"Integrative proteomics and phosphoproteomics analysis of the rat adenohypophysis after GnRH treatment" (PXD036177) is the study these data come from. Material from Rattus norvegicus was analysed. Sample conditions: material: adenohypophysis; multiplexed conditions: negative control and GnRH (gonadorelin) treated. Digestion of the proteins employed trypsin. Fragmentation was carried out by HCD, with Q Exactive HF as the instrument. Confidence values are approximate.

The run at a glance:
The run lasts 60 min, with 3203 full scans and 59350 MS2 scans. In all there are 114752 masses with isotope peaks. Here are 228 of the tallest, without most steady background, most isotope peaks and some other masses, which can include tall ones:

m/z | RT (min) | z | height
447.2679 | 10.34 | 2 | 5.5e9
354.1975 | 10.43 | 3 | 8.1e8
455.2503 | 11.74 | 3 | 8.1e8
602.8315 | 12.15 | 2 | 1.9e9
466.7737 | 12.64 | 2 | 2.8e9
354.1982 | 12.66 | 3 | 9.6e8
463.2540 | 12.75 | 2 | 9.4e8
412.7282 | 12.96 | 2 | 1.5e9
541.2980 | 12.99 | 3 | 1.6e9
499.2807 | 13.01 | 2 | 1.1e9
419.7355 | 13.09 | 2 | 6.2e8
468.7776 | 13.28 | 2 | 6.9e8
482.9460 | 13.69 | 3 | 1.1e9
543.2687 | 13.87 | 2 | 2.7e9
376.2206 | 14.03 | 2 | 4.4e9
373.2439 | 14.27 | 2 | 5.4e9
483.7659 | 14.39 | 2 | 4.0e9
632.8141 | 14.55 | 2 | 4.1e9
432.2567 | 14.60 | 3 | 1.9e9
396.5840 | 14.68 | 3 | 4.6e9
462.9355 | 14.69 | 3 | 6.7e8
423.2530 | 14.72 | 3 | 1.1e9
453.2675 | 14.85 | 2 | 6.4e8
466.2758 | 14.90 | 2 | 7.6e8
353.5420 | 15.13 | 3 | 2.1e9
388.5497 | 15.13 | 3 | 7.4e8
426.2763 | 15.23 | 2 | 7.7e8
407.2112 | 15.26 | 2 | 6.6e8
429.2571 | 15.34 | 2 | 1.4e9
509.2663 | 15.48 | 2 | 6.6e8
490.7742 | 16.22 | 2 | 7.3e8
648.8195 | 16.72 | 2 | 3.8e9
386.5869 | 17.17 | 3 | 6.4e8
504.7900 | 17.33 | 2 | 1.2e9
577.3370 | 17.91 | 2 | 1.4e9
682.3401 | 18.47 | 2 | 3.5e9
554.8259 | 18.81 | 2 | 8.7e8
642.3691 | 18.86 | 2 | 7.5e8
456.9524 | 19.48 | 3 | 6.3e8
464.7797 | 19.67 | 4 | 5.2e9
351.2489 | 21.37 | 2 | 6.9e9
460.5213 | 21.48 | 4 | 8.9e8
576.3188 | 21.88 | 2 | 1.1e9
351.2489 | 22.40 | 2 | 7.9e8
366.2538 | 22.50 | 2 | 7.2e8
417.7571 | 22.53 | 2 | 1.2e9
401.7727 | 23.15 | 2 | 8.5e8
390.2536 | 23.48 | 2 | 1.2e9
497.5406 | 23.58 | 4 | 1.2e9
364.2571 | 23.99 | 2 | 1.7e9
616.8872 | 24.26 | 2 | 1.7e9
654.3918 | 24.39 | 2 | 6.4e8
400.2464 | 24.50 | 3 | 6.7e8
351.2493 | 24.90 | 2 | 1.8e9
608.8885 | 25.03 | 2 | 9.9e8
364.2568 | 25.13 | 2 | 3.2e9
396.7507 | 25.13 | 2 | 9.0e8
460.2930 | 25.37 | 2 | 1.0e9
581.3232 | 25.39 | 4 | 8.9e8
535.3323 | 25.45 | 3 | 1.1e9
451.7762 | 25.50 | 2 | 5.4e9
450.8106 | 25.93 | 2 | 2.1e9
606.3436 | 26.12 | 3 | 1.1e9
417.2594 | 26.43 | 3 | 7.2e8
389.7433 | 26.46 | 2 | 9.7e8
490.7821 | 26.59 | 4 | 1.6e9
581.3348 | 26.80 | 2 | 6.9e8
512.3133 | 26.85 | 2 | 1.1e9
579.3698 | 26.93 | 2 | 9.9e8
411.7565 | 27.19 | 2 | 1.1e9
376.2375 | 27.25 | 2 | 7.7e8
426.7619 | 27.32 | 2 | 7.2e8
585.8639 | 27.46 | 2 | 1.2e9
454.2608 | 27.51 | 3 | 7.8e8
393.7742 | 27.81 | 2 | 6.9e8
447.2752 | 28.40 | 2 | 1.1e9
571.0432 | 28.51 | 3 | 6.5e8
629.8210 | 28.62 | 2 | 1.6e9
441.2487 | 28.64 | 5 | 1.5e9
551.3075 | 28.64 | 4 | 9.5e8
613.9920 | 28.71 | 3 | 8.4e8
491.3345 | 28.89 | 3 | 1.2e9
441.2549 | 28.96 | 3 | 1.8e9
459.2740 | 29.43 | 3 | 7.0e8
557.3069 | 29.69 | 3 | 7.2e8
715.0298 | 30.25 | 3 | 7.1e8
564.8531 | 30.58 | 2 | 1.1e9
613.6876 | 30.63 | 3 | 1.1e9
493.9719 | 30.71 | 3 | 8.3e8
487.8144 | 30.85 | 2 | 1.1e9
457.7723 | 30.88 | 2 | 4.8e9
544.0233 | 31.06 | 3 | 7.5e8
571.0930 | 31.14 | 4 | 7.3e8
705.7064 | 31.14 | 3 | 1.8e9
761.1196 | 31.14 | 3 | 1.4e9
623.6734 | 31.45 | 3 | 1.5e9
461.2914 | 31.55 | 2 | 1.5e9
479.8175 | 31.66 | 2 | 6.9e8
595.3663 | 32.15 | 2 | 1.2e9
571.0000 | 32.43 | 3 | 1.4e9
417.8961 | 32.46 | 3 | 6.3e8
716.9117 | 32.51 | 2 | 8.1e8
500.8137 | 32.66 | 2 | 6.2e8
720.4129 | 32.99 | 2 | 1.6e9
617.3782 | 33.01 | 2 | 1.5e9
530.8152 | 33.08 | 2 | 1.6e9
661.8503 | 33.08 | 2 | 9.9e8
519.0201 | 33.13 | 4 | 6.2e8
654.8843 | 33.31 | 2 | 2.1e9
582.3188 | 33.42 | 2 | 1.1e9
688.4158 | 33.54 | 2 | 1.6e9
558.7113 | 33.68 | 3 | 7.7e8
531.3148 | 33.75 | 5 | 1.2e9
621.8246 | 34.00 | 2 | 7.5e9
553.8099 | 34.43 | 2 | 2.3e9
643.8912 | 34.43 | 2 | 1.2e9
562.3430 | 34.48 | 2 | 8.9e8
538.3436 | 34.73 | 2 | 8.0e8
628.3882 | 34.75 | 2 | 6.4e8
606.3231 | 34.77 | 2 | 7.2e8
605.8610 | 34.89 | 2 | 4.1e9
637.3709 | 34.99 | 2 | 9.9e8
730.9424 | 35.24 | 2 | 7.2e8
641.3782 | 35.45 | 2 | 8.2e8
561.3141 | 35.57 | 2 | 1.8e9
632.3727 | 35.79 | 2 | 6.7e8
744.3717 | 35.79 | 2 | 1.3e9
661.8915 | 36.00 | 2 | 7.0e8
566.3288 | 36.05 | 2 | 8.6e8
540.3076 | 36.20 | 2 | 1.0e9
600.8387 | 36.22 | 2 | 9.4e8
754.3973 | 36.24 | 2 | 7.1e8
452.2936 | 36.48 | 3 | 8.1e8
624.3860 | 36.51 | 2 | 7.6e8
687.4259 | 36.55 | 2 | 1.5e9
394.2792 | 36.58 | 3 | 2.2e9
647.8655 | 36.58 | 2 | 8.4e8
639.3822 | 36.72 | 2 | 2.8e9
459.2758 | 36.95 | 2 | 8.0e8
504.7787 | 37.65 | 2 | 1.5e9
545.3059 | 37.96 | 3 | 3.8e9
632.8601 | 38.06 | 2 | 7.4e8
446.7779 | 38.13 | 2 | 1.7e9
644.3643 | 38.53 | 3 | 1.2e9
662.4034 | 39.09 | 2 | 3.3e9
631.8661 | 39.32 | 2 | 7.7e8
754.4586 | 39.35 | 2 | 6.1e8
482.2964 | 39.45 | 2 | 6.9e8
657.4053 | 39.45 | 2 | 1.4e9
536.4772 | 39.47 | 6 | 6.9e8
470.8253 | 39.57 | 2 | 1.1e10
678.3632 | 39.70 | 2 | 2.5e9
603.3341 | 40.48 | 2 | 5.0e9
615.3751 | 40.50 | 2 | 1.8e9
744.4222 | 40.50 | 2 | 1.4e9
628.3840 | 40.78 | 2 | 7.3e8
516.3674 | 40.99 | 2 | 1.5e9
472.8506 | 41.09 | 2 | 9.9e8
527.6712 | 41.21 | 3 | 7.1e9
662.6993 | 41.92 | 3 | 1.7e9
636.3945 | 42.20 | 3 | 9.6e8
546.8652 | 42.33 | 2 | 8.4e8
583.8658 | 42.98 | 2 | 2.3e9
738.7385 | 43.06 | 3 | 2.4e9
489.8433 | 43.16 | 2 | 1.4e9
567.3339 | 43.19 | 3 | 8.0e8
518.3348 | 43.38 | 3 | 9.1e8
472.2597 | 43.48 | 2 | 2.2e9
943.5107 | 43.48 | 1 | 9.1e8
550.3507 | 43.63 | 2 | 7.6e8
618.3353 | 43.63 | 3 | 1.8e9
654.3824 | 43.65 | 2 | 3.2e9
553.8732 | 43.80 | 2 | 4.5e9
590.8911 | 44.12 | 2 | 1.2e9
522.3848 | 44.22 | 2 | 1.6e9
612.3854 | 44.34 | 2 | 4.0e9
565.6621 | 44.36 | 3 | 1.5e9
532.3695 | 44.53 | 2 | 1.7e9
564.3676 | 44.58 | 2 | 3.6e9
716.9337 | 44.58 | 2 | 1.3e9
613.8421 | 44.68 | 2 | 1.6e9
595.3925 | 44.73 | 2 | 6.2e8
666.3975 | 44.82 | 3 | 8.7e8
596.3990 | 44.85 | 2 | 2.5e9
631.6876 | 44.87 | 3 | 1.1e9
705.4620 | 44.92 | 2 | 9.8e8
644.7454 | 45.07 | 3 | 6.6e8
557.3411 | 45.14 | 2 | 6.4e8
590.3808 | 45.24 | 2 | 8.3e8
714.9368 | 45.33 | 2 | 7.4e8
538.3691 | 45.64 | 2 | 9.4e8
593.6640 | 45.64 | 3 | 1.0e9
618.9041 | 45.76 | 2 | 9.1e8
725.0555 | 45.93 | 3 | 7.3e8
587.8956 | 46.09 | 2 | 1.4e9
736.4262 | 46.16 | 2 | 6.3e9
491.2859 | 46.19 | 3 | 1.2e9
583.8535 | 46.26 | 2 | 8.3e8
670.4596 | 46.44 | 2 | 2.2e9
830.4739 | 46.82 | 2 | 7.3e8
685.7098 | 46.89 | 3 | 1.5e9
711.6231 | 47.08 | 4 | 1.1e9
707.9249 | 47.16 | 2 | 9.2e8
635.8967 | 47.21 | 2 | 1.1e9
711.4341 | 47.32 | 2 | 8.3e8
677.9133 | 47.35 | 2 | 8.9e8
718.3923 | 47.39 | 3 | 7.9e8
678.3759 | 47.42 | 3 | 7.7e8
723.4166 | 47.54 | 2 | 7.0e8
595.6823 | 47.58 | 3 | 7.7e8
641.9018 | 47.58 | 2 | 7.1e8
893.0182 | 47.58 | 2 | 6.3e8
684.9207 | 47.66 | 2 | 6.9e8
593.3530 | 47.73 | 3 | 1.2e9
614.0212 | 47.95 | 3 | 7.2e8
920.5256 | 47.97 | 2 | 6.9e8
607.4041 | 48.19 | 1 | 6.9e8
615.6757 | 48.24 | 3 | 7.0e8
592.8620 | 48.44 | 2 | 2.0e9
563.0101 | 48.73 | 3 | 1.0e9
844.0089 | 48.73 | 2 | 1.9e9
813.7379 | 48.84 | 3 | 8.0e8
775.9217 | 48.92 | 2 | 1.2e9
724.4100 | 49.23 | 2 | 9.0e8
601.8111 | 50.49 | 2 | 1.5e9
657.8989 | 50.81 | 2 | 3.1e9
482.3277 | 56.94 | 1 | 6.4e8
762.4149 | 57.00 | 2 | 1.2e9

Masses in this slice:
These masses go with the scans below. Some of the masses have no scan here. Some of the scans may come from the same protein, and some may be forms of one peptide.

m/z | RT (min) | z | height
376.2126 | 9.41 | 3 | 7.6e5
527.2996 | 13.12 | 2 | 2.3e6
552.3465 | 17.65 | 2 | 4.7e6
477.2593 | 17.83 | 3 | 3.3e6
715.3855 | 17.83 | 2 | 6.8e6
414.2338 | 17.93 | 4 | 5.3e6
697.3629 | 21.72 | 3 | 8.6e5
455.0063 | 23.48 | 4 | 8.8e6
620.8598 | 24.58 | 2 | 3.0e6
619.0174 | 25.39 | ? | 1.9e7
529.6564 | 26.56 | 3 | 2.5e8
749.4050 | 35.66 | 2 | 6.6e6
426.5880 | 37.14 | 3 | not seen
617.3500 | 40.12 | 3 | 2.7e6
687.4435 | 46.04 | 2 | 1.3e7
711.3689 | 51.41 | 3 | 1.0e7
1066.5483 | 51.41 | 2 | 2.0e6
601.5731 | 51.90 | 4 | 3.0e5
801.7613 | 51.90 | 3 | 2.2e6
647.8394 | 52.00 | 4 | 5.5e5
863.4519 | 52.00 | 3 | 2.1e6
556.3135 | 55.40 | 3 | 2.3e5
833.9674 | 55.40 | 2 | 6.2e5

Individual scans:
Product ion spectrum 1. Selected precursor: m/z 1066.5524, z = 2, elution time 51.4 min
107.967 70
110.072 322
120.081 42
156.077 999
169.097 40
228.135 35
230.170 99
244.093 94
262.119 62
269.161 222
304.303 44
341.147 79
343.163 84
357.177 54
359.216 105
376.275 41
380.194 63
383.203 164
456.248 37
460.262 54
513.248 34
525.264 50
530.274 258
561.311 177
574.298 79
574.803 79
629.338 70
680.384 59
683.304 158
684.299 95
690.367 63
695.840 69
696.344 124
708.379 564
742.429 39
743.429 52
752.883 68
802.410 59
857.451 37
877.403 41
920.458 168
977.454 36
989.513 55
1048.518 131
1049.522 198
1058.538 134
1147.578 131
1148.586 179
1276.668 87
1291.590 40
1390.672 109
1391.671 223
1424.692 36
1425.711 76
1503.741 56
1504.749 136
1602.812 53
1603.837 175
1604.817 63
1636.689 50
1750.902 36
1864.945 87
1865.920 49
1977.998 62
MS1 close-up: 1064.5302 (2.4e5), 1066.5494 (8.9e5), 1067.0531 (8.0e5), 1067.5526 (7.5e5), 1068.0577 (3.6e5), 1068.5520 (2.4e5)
Fragment annotation: 156.077 y1+, 269.161 y2+, 383.203 y3+, 530.274 y4+, 629.338 y5+, 742.429 y6+, 857.451 y7+, 359.216 b1+, 460.262 b2+, 561.311 b3+, 708.379 b4+, 920.458 b6+, 1048.518 b7+, 1147.578 b8+, 1390.672 b10+, 1503.741 b11+, 1602.812 b12+, 513.248 y4-NH3+, 690.367 b4-H2O+, 680.384 a4+, 228.135 internal QV, 244.093 internal DQ, 262.119 internal FN, 341.147 internal PDQ, 343.163 internal DQV, 357.177 internal QDL, 456.248 internal VQDL, 683.304 internal PDQVQD, 110.072 imm. H, 120.081 imm. F, 230.170 tag ion, 1148.586 b8+ 13C
Top candidate: (tmt)-ETTFPDQVQDLVFNLH (prob. 99%)

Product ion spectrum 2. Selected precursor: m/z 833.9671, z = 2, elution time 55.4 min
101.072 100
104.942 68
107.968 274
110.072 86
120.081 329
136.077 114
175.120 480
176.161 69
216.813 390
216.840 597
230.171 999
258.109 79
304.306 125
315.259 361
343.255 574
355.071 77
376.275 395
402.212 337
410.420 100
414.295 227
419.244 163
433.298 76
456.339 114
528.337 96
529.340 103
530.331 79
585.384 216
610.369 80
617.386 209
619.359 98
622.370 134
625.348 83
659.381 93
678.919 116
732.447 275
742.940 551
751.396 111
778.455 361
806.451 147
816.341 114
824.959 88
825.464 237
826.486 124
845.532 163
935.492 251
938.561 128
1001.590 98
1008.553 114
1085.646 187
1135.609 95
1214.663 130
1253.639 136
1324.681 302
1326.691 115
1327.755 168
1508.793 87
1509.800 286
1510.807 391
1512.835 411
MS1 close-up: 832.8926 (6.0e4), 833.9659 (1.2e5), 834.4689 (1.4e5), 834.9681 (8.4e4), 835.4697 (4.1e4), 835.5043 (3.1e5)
Fragment annotation: 175.120 y1+, 419.244 y3+, 619.359 y5+, 732.447 y6+, 1008.553 y8+, 1253.639 y10+, 1324.681 y11+, 343.255 b1+, 414.295 b2+, 528.337 b3+, 659.381 b4+, 806.451 b5+, 935.492 b6+, 1135.609 b8+, 402.212 y3-NH3+, 1327.755 b10-H2O+, 315.259 a1+, 778.455 a5+, 824.959 precursor-H2O++, 825.464 precursor-NH3++, 120.081 imm. F, 230.171 tag ion
Top candidate: (tmt)-IANMFELSLPFR (prob. 99%)

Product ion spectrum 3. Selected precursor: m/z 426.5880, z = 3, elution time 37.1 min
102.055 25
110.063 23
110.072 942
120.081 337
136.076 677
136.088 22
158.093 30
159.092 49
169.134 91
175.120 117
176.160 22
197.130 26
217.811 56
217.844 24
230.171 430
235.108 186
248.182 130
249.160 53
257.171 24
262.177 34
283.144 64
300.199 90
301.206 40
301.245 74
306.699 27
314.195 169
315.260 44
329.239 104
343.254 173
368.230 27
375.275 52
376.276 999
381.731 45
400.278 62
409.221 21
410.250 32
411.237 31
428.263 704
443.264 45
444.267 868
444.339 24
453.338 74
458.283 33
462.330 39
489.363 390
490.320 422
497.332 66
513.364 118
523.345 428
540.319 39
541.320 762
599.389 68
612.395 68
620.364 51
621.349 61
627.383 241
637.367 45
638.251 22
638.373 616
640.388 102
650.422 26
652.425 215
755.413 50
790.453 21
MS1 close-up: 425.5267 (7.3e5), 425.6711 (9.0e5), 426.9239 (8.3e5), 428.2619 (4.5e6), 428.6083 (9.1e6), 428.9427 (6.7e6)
Fragment annotation: 376.276 y1+, 523.345 y2+, 262.177 y2++, 329.239 b1+, 400.278 b2+, 497.332 b3+, 755.413 b5+, 301.245 a1+, 102.055 imm. E, 120.081 imm. F, 230.171 tag ion
Top candidate: (tmt)-VAPEEFK(tmt) (prob. 95%)

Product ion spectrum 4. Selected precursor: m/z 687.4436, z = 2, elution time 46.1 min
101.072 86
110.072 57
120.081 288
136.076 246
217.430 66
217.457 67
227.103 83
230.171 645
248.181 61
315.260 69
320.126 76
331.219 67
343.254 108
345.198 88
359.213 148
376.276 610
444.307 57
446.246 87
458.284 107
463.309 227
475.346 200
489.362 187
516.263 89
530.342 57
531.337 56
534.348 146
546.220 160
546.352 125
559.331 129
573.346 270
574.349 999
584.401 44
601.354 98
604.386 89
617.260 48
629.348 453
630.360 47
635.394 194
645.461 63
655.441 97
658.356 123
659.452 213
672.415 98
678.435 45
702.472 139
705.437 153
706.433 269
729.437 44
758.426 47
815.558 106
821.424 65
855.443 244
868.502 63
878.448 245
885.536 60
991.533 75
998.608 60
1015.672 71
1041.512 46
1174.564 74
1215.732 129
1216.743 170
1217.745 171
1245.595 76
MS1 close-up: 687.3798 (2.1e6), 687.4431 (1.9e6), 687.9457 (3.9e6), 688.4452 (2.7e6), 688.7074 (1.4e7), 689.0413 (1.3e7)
Fragment annotation: 376.276 y1+, 489.362 y2+, 702.472 y5+, 815.558 y6+, 1015.672 y8+, 359.213 b1+, 446.246 b2+, 559.331 b3+, 672.415 b4+, 729.437 b5+, 998.608 b8+, 331.219 a1+, 531.337 a3+, 678.435 precursor-H2O++, 230.171 tag ion
Top candidate: (tmt)-ESILGGVLK(tmt) (prob. 99%)
Probable co-eluting peptide: (tmt)-ELGEYGLQAYTEVK(tmt), charge 3, m/z 686.71; its peaks: 475.346 y2+, 604.386 y3+, 705.437 y4+, 821.424 b5+, 868.502 y5+, 878.448 b6+, 991.533 b7+

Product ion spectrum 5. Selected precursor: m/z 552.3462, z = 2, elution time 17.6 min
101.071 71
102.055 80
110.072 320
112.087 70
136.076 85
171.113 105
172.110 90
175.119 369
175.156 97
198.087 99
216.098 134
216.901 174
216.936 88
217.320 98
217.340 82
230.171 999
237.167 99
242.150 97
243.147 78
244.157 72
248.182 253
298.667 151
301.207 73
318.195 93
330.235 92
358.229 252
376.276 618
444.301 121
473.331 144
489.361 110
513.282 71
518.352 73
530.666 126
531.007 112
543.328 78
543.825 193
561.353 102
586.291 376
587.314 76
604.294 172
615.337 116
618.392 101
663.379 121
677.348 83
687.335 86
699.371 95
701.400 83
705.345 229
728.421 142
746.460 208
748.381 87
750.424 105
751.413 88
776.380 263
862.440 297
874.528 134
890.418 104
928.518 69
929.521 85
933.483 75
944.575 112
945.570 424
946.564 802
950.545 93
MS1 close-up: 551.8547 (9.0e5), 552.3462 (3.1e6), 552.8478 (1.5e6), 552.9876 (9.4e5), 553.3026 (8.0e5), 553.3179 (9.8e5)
Fragment annotation: 376.276 y1+, 518.352 y3+, 746.460 y5+, 358.229 b2+, 728.421 b6+, 330.235 a2+, 543.825 precursor-NH3++, 102.055 imm. E, 230.171 tag ion
Top candidate: (tmt)-GAVEAAK(tmt) (prob. 35%); or other (prob. 65%)

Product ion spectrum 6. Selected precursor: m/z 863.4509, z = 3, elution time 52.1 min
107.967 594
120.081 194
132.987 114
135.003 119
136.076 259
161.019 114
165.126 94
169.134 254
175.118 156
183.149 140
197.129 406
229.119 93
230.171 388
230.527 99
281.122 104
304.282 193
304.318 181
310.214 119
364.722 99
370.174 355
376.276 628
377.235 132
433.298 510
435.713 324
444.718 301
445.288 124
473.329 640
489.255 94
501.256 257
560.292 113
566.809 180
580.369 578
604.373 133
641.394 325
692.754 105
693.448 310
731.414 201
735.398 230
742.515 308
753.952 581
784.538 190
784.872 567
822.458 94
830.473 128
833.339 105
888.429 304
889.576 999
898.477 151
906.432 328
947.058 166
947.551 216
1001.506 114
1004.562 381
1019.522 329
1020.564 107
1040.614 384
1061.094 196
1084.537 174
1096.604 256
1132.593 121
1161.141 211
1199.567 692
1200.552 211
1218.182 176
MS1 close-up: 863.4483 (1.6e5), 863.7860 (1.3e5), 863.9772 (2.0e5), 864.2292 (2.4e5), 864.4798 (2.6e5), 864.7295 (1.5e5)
Fragment annotation: 376.276 y1+, 433.298 y2+, 580.369 y3+, 693.448 y4+, 889.576 y6+, 445.288 y6++, 604.373 b3+, 735.398 b4+, 898.477 b5+, 1084.537 b7+, 1199.567 b8+, 310.214 internal PVI, 370.174 internal PSNA, 120.081 imm. F, 136.076 imm. Y, 230.171 tag ion
Top candidate: (tmt)-VQFMYGEDPSNAMPVIFGK(tmt) (prob. 99%)
Probable co-eluting peptide: (tmt)-DGSASGTTLLEALDC(cam)ILPPTRPTDK(tmt)PLR, charge 4, m/z 863.98; its peaks: 175.118 y1+, 489.255 b3+, 560.292 b4+, 742.515 y4+, 1019.522 b9+

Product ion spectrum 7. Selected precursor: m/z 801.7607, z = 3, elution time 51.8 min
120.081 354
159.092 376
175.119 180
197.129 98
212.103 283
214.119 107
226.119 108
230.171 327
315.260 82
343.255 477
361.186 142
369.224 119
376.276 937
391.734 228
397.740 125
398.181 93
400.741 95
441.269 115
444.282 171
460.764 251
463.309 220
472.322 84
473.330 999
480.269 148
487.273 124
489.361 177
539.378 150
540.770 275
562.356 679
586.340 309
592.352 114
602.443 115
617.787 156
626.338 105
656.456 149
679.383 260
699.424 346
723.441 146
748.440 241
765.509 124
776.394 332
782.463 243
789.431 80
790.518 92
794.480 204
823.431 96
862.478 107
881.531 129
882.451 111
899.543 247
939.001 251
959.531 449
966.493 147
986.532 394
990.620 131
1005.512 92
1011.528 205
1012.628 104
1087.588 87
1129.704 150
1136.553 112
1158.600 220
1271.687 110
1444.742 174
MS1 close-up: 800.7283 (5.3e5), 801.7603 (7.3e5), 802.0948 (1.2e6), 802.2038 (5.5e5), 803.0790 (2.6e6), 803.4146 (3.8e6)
Fragment annotation: 376.276 y1+, 562.356 y2+, 748.440 y3+, 862.478 y4+, 959.531 y5+, 480.269 y5++, 487.273 b3+, 586.340 b4+, 699.424 b5+, 899.543 b7+, 1012.628 b8+, 1444.742 b12+, 782.463 b6-H2O+, 881.531 b7-H2O+, 398.181 internal PNW, 159.092 imm. W, 230.171 tag ion
Top candidate: (tmt)-AGEVITVLDDSDPNWWK(tmt) (prob. 99%)

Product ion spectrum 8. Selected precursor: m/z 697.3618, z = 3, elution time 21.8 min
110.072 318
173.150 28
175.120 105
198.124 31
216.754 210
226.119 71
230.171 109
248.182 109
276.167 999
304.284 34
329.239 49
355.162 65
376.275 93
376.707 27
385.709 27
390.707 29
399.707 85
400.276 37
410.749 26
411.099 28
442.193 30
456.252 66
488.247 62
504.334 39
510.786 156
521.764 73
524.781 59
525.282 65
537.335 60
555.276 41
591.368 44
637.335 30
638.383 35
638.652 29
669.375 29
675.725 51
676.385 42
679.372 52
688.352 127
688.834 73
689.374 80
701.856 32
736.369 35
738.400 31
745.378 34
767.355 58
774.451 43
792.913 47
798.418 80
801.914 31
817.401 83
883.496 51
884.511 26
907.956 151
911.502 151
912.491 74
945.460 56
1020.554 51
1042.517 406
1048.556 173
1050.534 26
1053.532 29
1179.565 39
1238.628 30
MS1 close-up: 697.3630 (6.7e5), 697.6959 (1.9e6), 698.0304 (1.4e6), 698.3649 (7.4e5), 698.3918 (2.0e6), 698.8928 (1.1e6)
Fragment annotation: 175.120 y1+, 276.167 y2+, 488.247 y4+, 688.352 y6+, 817.401 y7+, 945.460 y8+, 1042.517 y9+, 521.764 y9++, 1179.565 y10+, 329.239 b1+, 400.276 b2+, 537.335 b3+, 638.383 b4+, 798.418 b5+, 399.707 b5++, 911.502 b6+, 456.252 b6++, 1048.556 b7+, 524.781 b7++, 637.335 b9++, 701.856 b10++, 745.378 b11++, 801.914 b12++, 907.956 b14++, 390.707 b5-H2O++, 736.369 b11-H2O++, 792.913 b12-H2O++, 883.496 a6+, 198.124 internal PQ-CO, 226.119 internal PQ, 355.162 internal PQE, 442.193 internal PQES, 555.276 internal PQESL, 110.072 imm. H, 230.171 tag ion, 525.282 b7++ 13C
Top candidate: (tmt)-VAHTC(cam)LHPQESLPDTR (prob. 99%)

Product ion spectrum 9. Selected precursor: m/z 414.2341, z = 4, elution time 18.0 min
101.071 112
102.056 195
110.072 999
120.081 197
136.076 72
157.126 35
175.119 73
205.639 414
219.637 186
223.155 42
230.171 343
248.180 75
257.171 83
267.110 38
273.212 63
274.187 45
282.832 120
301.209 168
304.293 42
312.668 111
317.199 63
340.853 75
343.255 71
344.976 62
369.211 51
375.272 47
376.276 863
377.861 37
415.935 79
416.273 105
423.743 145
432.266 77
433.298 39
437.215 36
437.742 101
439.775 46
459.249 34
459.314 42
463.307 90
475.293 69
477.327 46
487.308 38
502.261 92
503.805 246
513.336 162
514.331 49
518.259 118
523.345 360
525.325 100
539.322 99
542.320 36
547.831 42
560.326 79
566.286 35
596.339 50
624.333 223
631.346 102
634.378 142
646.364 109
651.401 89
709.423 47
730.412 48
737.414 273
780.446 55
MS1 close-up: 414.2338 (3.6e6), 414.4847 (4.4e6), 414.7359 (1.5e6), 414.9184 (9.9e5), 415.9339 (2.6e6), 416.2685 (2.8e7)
Fragment annotation: 376.276 y1+, 523.345 y2+, 651.401 y3+, 780.446 y4+, 459.249 y5++, 301.209 b1+, 219.637 b2++, 624.333 b4+, 312.668 b4++, 737.414 b5+, 369.211 b5++, 437.742 b6++, 502.261 b7++, 566.286 b8++, 377.861 b8+++, 634.378 y3-NH3+, 273.212 a1+, 596.339 a4+, 709.423 a5+, 267.110 internal HE, 437.215 internal HGEL, 101.071 imm. Q, 102.056 imm. E, 110.072 imm. H, 120.081 imm. F, 230.171 tag ion
Top candidate: (tmt)-AHGELHEQFK(tmt) (prob. 99%)

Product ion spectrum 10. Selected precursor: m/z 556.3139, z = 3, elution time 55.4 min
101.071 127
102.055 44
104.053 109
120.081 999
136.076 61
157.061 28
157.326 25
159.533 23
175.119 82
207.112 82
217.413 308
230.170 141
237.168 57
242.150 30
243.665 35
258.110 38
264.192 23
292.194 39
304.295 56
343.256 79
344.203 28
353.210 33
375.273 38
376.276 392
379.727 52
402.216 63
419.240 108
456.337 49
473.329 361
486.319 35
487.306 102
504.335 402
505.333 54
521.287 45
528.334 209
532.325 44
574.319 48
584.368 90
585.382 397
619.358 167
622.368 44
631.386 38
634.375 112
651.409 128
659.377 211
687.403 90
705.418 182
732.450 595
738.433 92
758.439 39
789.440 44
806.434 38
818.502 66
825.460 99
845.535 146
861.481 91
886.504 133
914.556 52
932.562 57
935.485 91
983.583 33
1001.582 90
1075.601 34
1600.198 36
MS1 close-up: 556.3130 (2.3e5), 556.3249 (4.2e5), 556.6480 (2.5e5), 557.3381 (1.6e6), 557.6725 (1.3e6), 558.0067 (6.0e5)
Same neutral mass as scan 2, at another charge and at about the same time. The peaks in common include that scan's b3+, b4+, b5+, b6+, y1+, y3+, y5+ and y6+.
Fragment annotation: 175.119 y1+, 419.240 y3+, 532.325 y4+, 619.358 y5+, 732.450 y6+, 861.481 y7+, 343.256 b1+, 528.334 b3+, 659.377 b4+, 806.434 b5+, 935.485 b6+, 402.216 y3-NH3+, 102.055 imm. E, 104.053 imm. M, 120.081 imm. F, 230.170 tag ion
Top candidate: (tmt)-IANMFELSLPFR (prob. 99%)
Probable co-eluting peptide: (tmt)-YGALALQEIFDGIQPK(tmt), charge 4, m/z 556.07; its peaks: 376.276 y1+, 473.329 y2+, 634.375 b4+, 705.418 b5+, 818.502 b6+, 1075.601 b8+

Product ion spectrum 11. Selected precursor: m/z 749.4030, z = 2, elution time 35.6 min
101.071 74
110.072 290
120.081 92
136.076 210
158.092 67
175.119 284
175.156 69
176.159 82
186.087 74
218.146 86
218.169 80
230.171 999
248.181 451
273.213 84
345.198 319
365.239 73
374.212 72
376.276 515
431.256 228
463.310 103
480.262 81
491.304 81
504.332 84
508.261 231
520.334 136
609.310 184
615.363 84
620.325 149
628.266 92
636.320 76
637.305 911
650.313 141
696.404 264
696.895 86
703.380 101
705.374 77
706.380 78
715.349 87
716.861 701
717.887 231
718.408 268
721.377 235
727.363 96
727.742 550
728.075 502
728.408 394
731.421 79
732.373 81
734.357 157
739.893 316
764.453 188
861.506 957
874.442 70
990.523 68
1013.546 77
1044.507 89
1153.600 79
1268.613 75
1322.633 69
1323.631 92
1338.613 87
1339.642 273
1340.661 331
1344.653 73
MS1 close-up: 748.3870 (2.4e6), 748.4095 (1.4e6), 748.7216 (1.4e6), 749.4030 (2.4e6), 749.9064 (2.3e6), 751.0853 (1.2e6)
Fragment annotation: 376.276 y1+, 463.310 y2+, 520.334 y3+, 764.453 y5+, 861.506 y6+, 431.256 y6++, 345.198 b1+, 508.261 b2+, 637.305 b3+, 734.357 b4+, 374.212 y5-NH3++, 480.262 a2+, 609.310 a3+, 120.081 imm. F, 136.076 imm. Y, 230.171 tag ion
Top candidate: (tmt)-DYEPPFGSK(tmt) (prob. 99%)

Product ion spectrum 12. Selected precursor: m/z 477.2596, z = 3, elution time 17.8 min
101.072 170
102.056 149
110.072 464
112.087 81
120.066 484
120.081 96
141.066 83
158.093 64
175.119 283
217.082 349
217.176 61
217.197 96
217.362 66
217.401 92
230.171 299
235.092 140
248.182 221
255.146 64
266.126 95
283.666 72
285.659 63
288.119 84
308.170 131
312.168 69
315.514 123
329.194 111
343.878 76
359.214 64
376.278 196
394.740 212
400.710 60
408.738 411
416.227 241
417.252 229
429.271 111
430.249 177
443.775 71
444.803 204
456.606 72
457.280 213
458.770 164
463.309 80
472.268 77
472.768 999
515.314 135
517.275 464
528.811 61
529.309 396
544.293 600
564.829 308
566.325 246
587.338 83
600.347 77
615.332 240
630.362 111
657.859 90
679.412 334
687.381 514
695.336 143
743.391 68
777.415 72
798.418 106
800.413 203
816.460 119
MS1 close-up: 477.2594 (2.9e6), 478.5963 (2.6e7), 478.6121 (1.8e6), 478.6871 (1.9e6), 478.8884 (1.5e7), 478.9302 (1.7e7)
Fragment annotation: 175.119 y1+, 329.194 y3+, 416.227 y4+, 517.275 y5+, 630.362 y6+, 687.381 y7+, 359.214 b1+, 430.249 b2+, 544.293 b3+, 615.332 b4+, 743.391 b5+, 800.413 b6+, 158.093 y1-NH3+, 255.146 y2-NH3+, 312.168 y3-NH3+, 798.418 y8-NH3+, 587.338 a4+, 101.072 imm. Q, 102.056 imm. E, 112.087 imm. R-NH3, 230.171 tag ion
Top candidate: (tmt)-EANAQGLTSGPR (prob. 99%)

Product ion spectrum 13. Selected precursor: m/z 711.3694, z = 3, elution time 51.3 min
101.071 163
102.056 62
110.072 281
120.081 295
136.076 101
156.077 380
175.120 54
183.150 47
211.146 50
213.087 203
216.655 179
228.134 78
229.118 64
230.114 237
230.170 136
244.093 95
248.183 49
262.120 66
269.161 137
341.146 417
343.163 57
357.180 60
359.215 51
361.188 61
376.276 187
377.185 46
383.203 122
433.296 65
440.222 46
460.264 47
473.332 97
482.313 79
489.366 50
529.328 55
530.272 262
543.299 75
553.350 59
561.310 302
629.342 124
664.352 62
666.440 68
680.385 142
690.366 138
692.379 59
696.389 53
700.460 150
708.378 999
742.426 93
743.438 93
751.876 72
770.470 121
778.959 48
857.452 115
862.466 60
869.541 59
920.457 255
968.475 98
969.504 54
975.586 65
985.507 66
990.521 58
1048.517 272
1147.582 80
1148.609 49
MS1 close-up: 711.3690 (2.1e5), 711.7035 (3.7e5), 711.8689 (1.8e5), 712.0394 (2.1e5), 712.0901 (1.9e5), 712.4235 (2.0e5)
Same neutral mass as scan 1, at another charge and at about the same time. Recurring here: scan 1's b8+, y1+, y2+, y3+, y4+, y5+, y6+ and y7+.
Fragment annotation: 156.077 y1+, 269.161 y2+, 383.203 y3+, 530.272 y4+, 629.342 y5+, 742.426 y6+, 857.452 y7+, 985.507 y8+, 359.215 b1+, 460.264 b2+, 561.310 b3+, 708.378 b4+, 920.457 b6+, 1048.517 b7+, 1147.582 b8+, 543.299 b3-H2O+, 690.366 b4-H2O+, 680.385 a4+, 213.087 internal PD, 228.134 internal QV, 229.118 internal DL, 244.093 internal DQ, 262.120 internal FN, 341.146 internal PDQ, 343.163 internal DQV, 357.180 internal QDL, 361.188 internal VFN, 101.071 imm. Q, 102.056 imm. E, 110.072 imm. H, 120.081 imm. F, 230.170 tag ion
Top candidate: (tmt)-ETTFPDQVQDLVFNLH (prob. 99%)

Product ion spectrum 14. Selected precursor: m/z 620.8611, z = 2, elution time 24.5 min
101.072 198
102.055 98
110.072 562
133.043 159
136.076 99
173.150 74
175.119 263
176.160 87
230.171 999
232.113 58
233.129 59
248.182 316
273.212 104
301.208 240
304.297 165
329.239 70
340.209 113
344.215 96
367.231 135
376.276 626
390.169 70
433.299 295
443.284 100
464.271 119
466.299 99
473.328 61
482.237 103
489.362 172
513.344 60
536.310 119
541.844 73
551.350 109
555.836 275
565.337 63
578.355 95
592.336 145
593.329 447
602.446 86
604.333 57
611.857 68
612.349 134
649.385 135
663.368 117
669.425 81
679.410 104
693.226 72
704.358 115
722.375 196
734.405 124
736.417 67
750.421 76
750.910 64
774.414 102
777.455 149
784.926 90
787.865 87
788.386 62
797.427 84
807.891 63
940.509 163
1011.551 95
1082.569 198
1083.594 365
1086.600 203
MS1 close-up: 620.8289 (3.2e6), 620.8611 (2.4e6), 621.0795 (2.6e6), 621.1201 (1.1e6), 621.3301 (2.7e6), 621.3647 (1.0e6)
Fragment annotation: 376.276 y1+, 578.355 y3+, 649.385 y4+, 777.455 y5+, 940.509 y6+, 301.208 b1+, 464.271 b2+, 592.336 b3+, 663.368 b4+, 734.405 b5+, 273.212 a1+, 611.857 precursor-H2O++, 612.349 precursor-NH3++, 101.072 imm. Q, 136.076 imm. Y, 230.171 tag ion
Top candidate: (tmt)-AYQAAMK(tmt) (prob. 99%)

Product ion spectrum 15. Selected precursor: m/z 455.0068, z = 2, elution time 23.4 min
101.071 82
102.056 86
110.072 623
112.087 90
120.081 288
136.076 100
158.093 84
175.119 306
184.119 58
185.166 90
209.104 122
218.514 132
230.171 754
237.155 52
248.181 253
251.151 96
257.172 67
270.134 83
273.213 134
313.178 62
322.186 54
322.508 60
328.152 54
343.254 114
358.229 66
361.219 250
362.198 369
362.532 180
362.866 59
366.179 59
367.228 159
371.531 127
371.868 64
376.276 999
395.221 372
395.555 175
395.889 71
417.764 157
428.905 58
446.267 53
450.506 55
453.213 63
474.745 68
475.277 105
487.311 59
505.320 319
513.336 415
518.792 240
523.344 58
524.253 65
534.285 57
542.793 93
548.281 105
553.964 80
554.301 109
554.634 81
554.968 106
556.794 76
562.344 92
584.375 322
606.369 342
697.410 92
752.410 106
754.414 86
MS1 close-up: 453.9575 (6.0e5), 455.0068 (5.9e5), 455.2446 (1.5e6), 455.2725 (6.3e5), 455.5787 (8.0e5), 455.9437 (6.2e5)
Fragment annotation: no ion series assigned
Top candidate: no confident match

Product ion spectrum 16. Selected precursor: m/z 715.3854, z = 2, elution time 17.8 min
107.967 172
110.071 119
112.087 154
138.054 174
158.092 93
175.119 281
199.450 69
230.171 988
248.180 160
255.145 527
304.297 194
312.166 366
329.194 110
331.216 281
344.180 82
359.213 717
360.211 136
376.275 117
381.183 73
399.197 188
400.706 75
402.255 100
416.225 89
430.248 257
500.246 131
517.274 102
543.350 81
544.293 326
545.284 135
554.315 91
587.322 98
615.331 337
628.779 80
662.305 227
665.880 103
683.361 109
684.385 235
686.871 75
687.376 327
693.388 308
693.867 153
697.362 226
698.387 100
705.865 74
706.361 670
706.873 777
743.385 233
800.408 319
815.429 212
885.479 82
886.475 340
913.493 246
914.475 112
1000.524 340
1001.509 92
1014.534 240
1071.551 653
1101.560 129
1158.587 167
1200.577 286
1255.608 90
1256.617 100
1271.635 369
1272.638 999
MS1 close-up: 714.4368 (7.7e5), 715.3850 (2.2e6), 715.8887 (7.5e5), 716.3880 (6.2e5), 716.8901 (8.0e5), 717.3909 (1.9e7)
The same neutral mass as scan 12, in a different charge state and at about the same time. Recurring here: that scan's b4+, b5+, b6+, y1+, y3+, y4+, y5+ and y7+.
Fragment annotation: 175.119 y1+, 329.194 y3+, 416.225 y4+, 517.274 y5+, 687.376 y7+, 815.429 y8+, 886.475 y9+, 1000.524 y10+, 1071.551 y11+, 359.213 b1+, 430.248 b2+, 544.293 b3+, 615.331 b4+, 743.385 b5+, 800.408 b6+, 913.493 b7+, 1014.534 b8+, 1101.560 b9+, 1158.587 b10+, 158.092 y1-NH3+, 255.145 y2-NH3+, 312.166 y3-NH3+, 399.197 y4-NH3+, 500.246 y5-NH3+, 331.216 a1+, 402.255 a2+, 706.873 precursor-NH3++, 112.087 imm. R-NH3, 230.171 tag ion
Top candidate: (tmt)-EANAQGLTSGPR (prob. 99%)

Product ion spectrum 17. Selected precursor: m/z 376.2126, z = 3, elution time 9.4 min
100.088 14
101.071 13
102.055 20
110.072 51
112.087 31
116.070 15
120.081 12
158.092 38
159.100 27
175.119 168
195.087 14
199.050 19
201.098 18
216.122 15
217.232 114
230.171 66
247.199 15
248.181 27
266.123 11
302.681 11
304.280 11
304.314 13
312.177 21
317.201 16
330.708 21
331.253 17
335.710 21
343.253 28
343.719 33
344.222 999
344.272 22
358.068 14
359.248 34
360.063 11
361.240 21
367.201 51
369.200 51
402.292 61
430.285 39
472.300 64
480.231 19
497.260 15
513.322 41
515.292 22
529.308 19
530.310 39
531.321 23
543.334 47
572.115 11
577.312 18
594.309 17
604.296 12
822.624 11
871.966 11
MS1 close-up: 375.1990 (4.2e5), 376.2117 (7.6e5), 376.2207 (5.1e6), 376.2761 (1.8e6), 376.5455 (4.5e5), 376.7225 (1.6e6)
Fragment annotation: 175.119 y1+, 312.177 y2+, 369.200 y3+, 497.260 y4+, 343.253 b1+, 472.300 b2+, 543.334 b3+, 158.092 y1-NH3+, 480.231 y4-NH3+, 101.071 imm. Q, 102.055 imm. E, 110.072 imm. H, 112.087 imm. R-NH3, 230.171 tag ion
Top candidate: (tmt)-LEASQGHR (prob. 95%)

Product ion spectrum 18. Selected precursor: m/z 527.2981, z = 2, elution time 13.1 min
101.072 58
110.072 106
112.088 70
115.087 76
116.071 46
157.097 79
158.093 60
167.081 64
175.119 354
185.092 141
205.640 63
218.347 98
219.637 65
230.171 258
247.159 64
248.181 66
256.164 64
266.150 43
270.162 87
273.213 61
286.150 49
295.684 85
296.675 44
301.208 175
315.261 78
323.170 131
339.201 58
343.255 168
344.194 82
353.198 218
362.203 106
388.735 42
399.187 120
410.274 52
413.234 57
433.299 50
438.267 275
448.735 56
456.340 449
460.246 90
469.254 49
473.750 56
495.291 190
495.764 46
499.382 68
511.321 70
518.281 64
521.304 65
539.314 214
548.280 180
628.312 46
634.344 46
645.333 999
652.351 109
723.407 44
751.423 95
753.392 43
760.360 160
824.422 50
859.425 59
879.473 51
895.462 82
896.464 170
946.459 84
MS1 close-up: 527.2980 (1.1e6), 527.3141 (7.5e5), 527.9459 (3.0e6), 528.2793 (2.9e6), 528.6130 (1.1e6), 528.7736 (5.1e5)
Fragment annotation: 175.119 y1+, 753.392 y6+, 301.208 b1+, 652.351 b4+, 751.423 b5+, 879.473 b6+, 158.093 y1-NH3+, 286.150 y2-NH3+, 634.344 b4-H2O+, 273.213 a1+, 101.072 imm. Q, 112.088 imm. R-NH3, 230.171 tag ion
Top candidate: (tmt)-AYSTVQR (prob. 85%); or other (prob. 15%)
Probable co-eluting peptide: (tmt)-AHTPSVDPSSQAR, charge 3, m/z 527.95; its peaks: 438.267 b2+, 539.314 b3+, 548.280 y5+, 645.333 y6+, 760.360 y7+, 859.425 y8+, 946.459 y9+

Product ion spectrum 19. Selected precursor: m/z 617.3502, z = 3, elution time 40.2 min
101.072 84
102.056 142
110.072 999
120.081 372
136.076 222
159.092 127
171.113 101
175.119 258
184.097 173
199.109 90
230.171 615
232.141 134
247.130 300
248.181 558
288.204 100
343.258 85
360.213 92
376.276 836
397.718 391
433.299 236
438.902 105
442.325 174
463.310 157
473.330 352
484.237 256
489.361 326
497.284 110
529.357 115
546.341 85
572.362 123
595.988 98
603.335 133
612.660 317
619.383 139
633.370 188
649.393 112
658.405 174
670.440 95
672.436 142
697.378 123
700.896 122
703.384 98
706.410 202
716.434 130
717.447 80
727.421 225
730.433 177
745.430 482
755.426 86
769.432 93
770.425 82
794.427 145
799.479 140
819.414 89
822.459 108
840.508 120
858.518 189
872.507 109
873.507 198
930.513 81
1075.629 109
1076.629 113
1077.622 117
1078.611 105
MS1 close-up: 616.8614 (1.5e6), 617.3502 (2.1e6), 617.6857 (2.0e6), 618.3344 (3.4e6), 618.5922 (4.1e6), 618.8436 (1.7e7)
Fragment annotation: 376.276 y1+, 463.310 y2+, 697.378 y4+, 794.427 y5+, 397.718 y5++, 529.357 b3+, 658.405 b4+, 745.430 b5+, 858.518 b6+, 730.433 y5-CH4SO+, 727.421 b5-H2O+, 840.508 b6-H2O+, 102.056 imm. E, 230.171 tag ion
Top candidate: (tmt)-SLVESIPTPSM(ox)SK(tmt) (prob. 99%)

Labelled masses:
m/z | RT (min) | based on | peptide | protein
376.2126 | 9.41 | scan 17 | (tmt)-LEASQGHR | Ccnt1
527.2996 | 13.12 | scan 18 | (tmt)-AYSTVQR | Ric3
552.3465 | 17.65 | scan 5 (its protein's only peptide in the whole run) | (tmt)-GAVEAAK(tmt) (only a guess) | Cpq, if the peptide is right (rests on one peptide)
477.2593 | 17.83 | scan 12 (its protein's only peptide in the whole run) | (tmt)-EANAQGLTSGPR | Sumf1 (rests on one peptide)
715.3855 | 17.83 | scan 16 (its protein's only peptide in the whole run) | (tmt)-EANAQGLTSGPR | Sumf1 (rests on one peptide)
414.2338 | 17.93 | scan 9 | (tmt)-AHGELHEQFK(tmt) | Dock7
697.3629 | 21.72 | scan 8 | (tmt)-VAHTC(cam)LHPQESLPDTR | Ccnt1
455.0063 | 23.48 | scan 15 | unknown | -
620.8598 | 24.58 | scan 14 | (tmt)-AYQAAMK(tmt) | Ccnt1
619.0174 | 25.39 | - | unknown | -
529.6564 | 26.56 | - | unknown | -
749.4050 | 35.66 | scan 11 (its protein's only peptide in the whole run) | (tmt)-DYEPPFGSK(tmt) | Tgfbr2 (rests on one peptide)
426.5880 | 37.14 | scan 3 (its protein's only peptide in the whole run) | (tmt)-VAPEEFK(tmt) | Chic1 (rests on one peptide)
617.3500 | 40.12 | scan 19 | (tmt)-SLVESIPTPSM(ox)SK(tmt) | Ppa2
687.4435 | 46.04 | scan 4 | (tmt)-ESILGGVLK(tmt) | Dock7
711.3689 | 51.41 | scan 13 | (tmt)-ETTFPDQVQDLVFNLH | Dock7
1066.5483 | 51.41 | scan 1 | (tmt)-ETTFPDQVQDLVFNLH | Dock7
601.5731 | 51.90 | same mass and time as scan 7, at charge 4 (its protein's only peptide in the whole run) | (tmt)-AGEVITVLDDSDPNWWK(tmt) | Stam (rests on one peptide)
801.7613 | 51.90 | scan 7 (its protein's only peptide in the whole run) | (tmt)-AGEVITVLDDSDPNWWK(tmt) | Stam (rests on one peptide)
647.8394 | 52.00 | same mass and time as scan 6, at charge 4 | (tmt)-VQFMYGEDPSNAMPVIFGK(tmt) | Dock7
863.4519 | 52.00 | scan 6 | (tmt)-VQFMYGEDPSNAMPVIFGK(tmt) | Dock7
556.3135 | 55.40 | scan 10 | (tmt)-IANMFELSLPFR | Dock7
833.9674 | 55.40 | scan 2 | (tmt)-IANMFELSLPFR | Dock7

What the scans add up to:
- Scans 1, 2, 4, 6, 9, 10 and 13: 5 peptides of Dedicator of cytokinesis 7 (Dock7, A0A8I6ACL2). These scans cover residues 587-605, 1169-1180, 1492-1500, 1626-1641 and 1944-1953 of its 2131 residues.
- Scans 8, 14 and 17: 3 peptides of Cyclin-T1 (Ccnt1, A0ABK0LWR1). These scans cover residues 107-122, 260-266 and 343-350 of its 724 residues.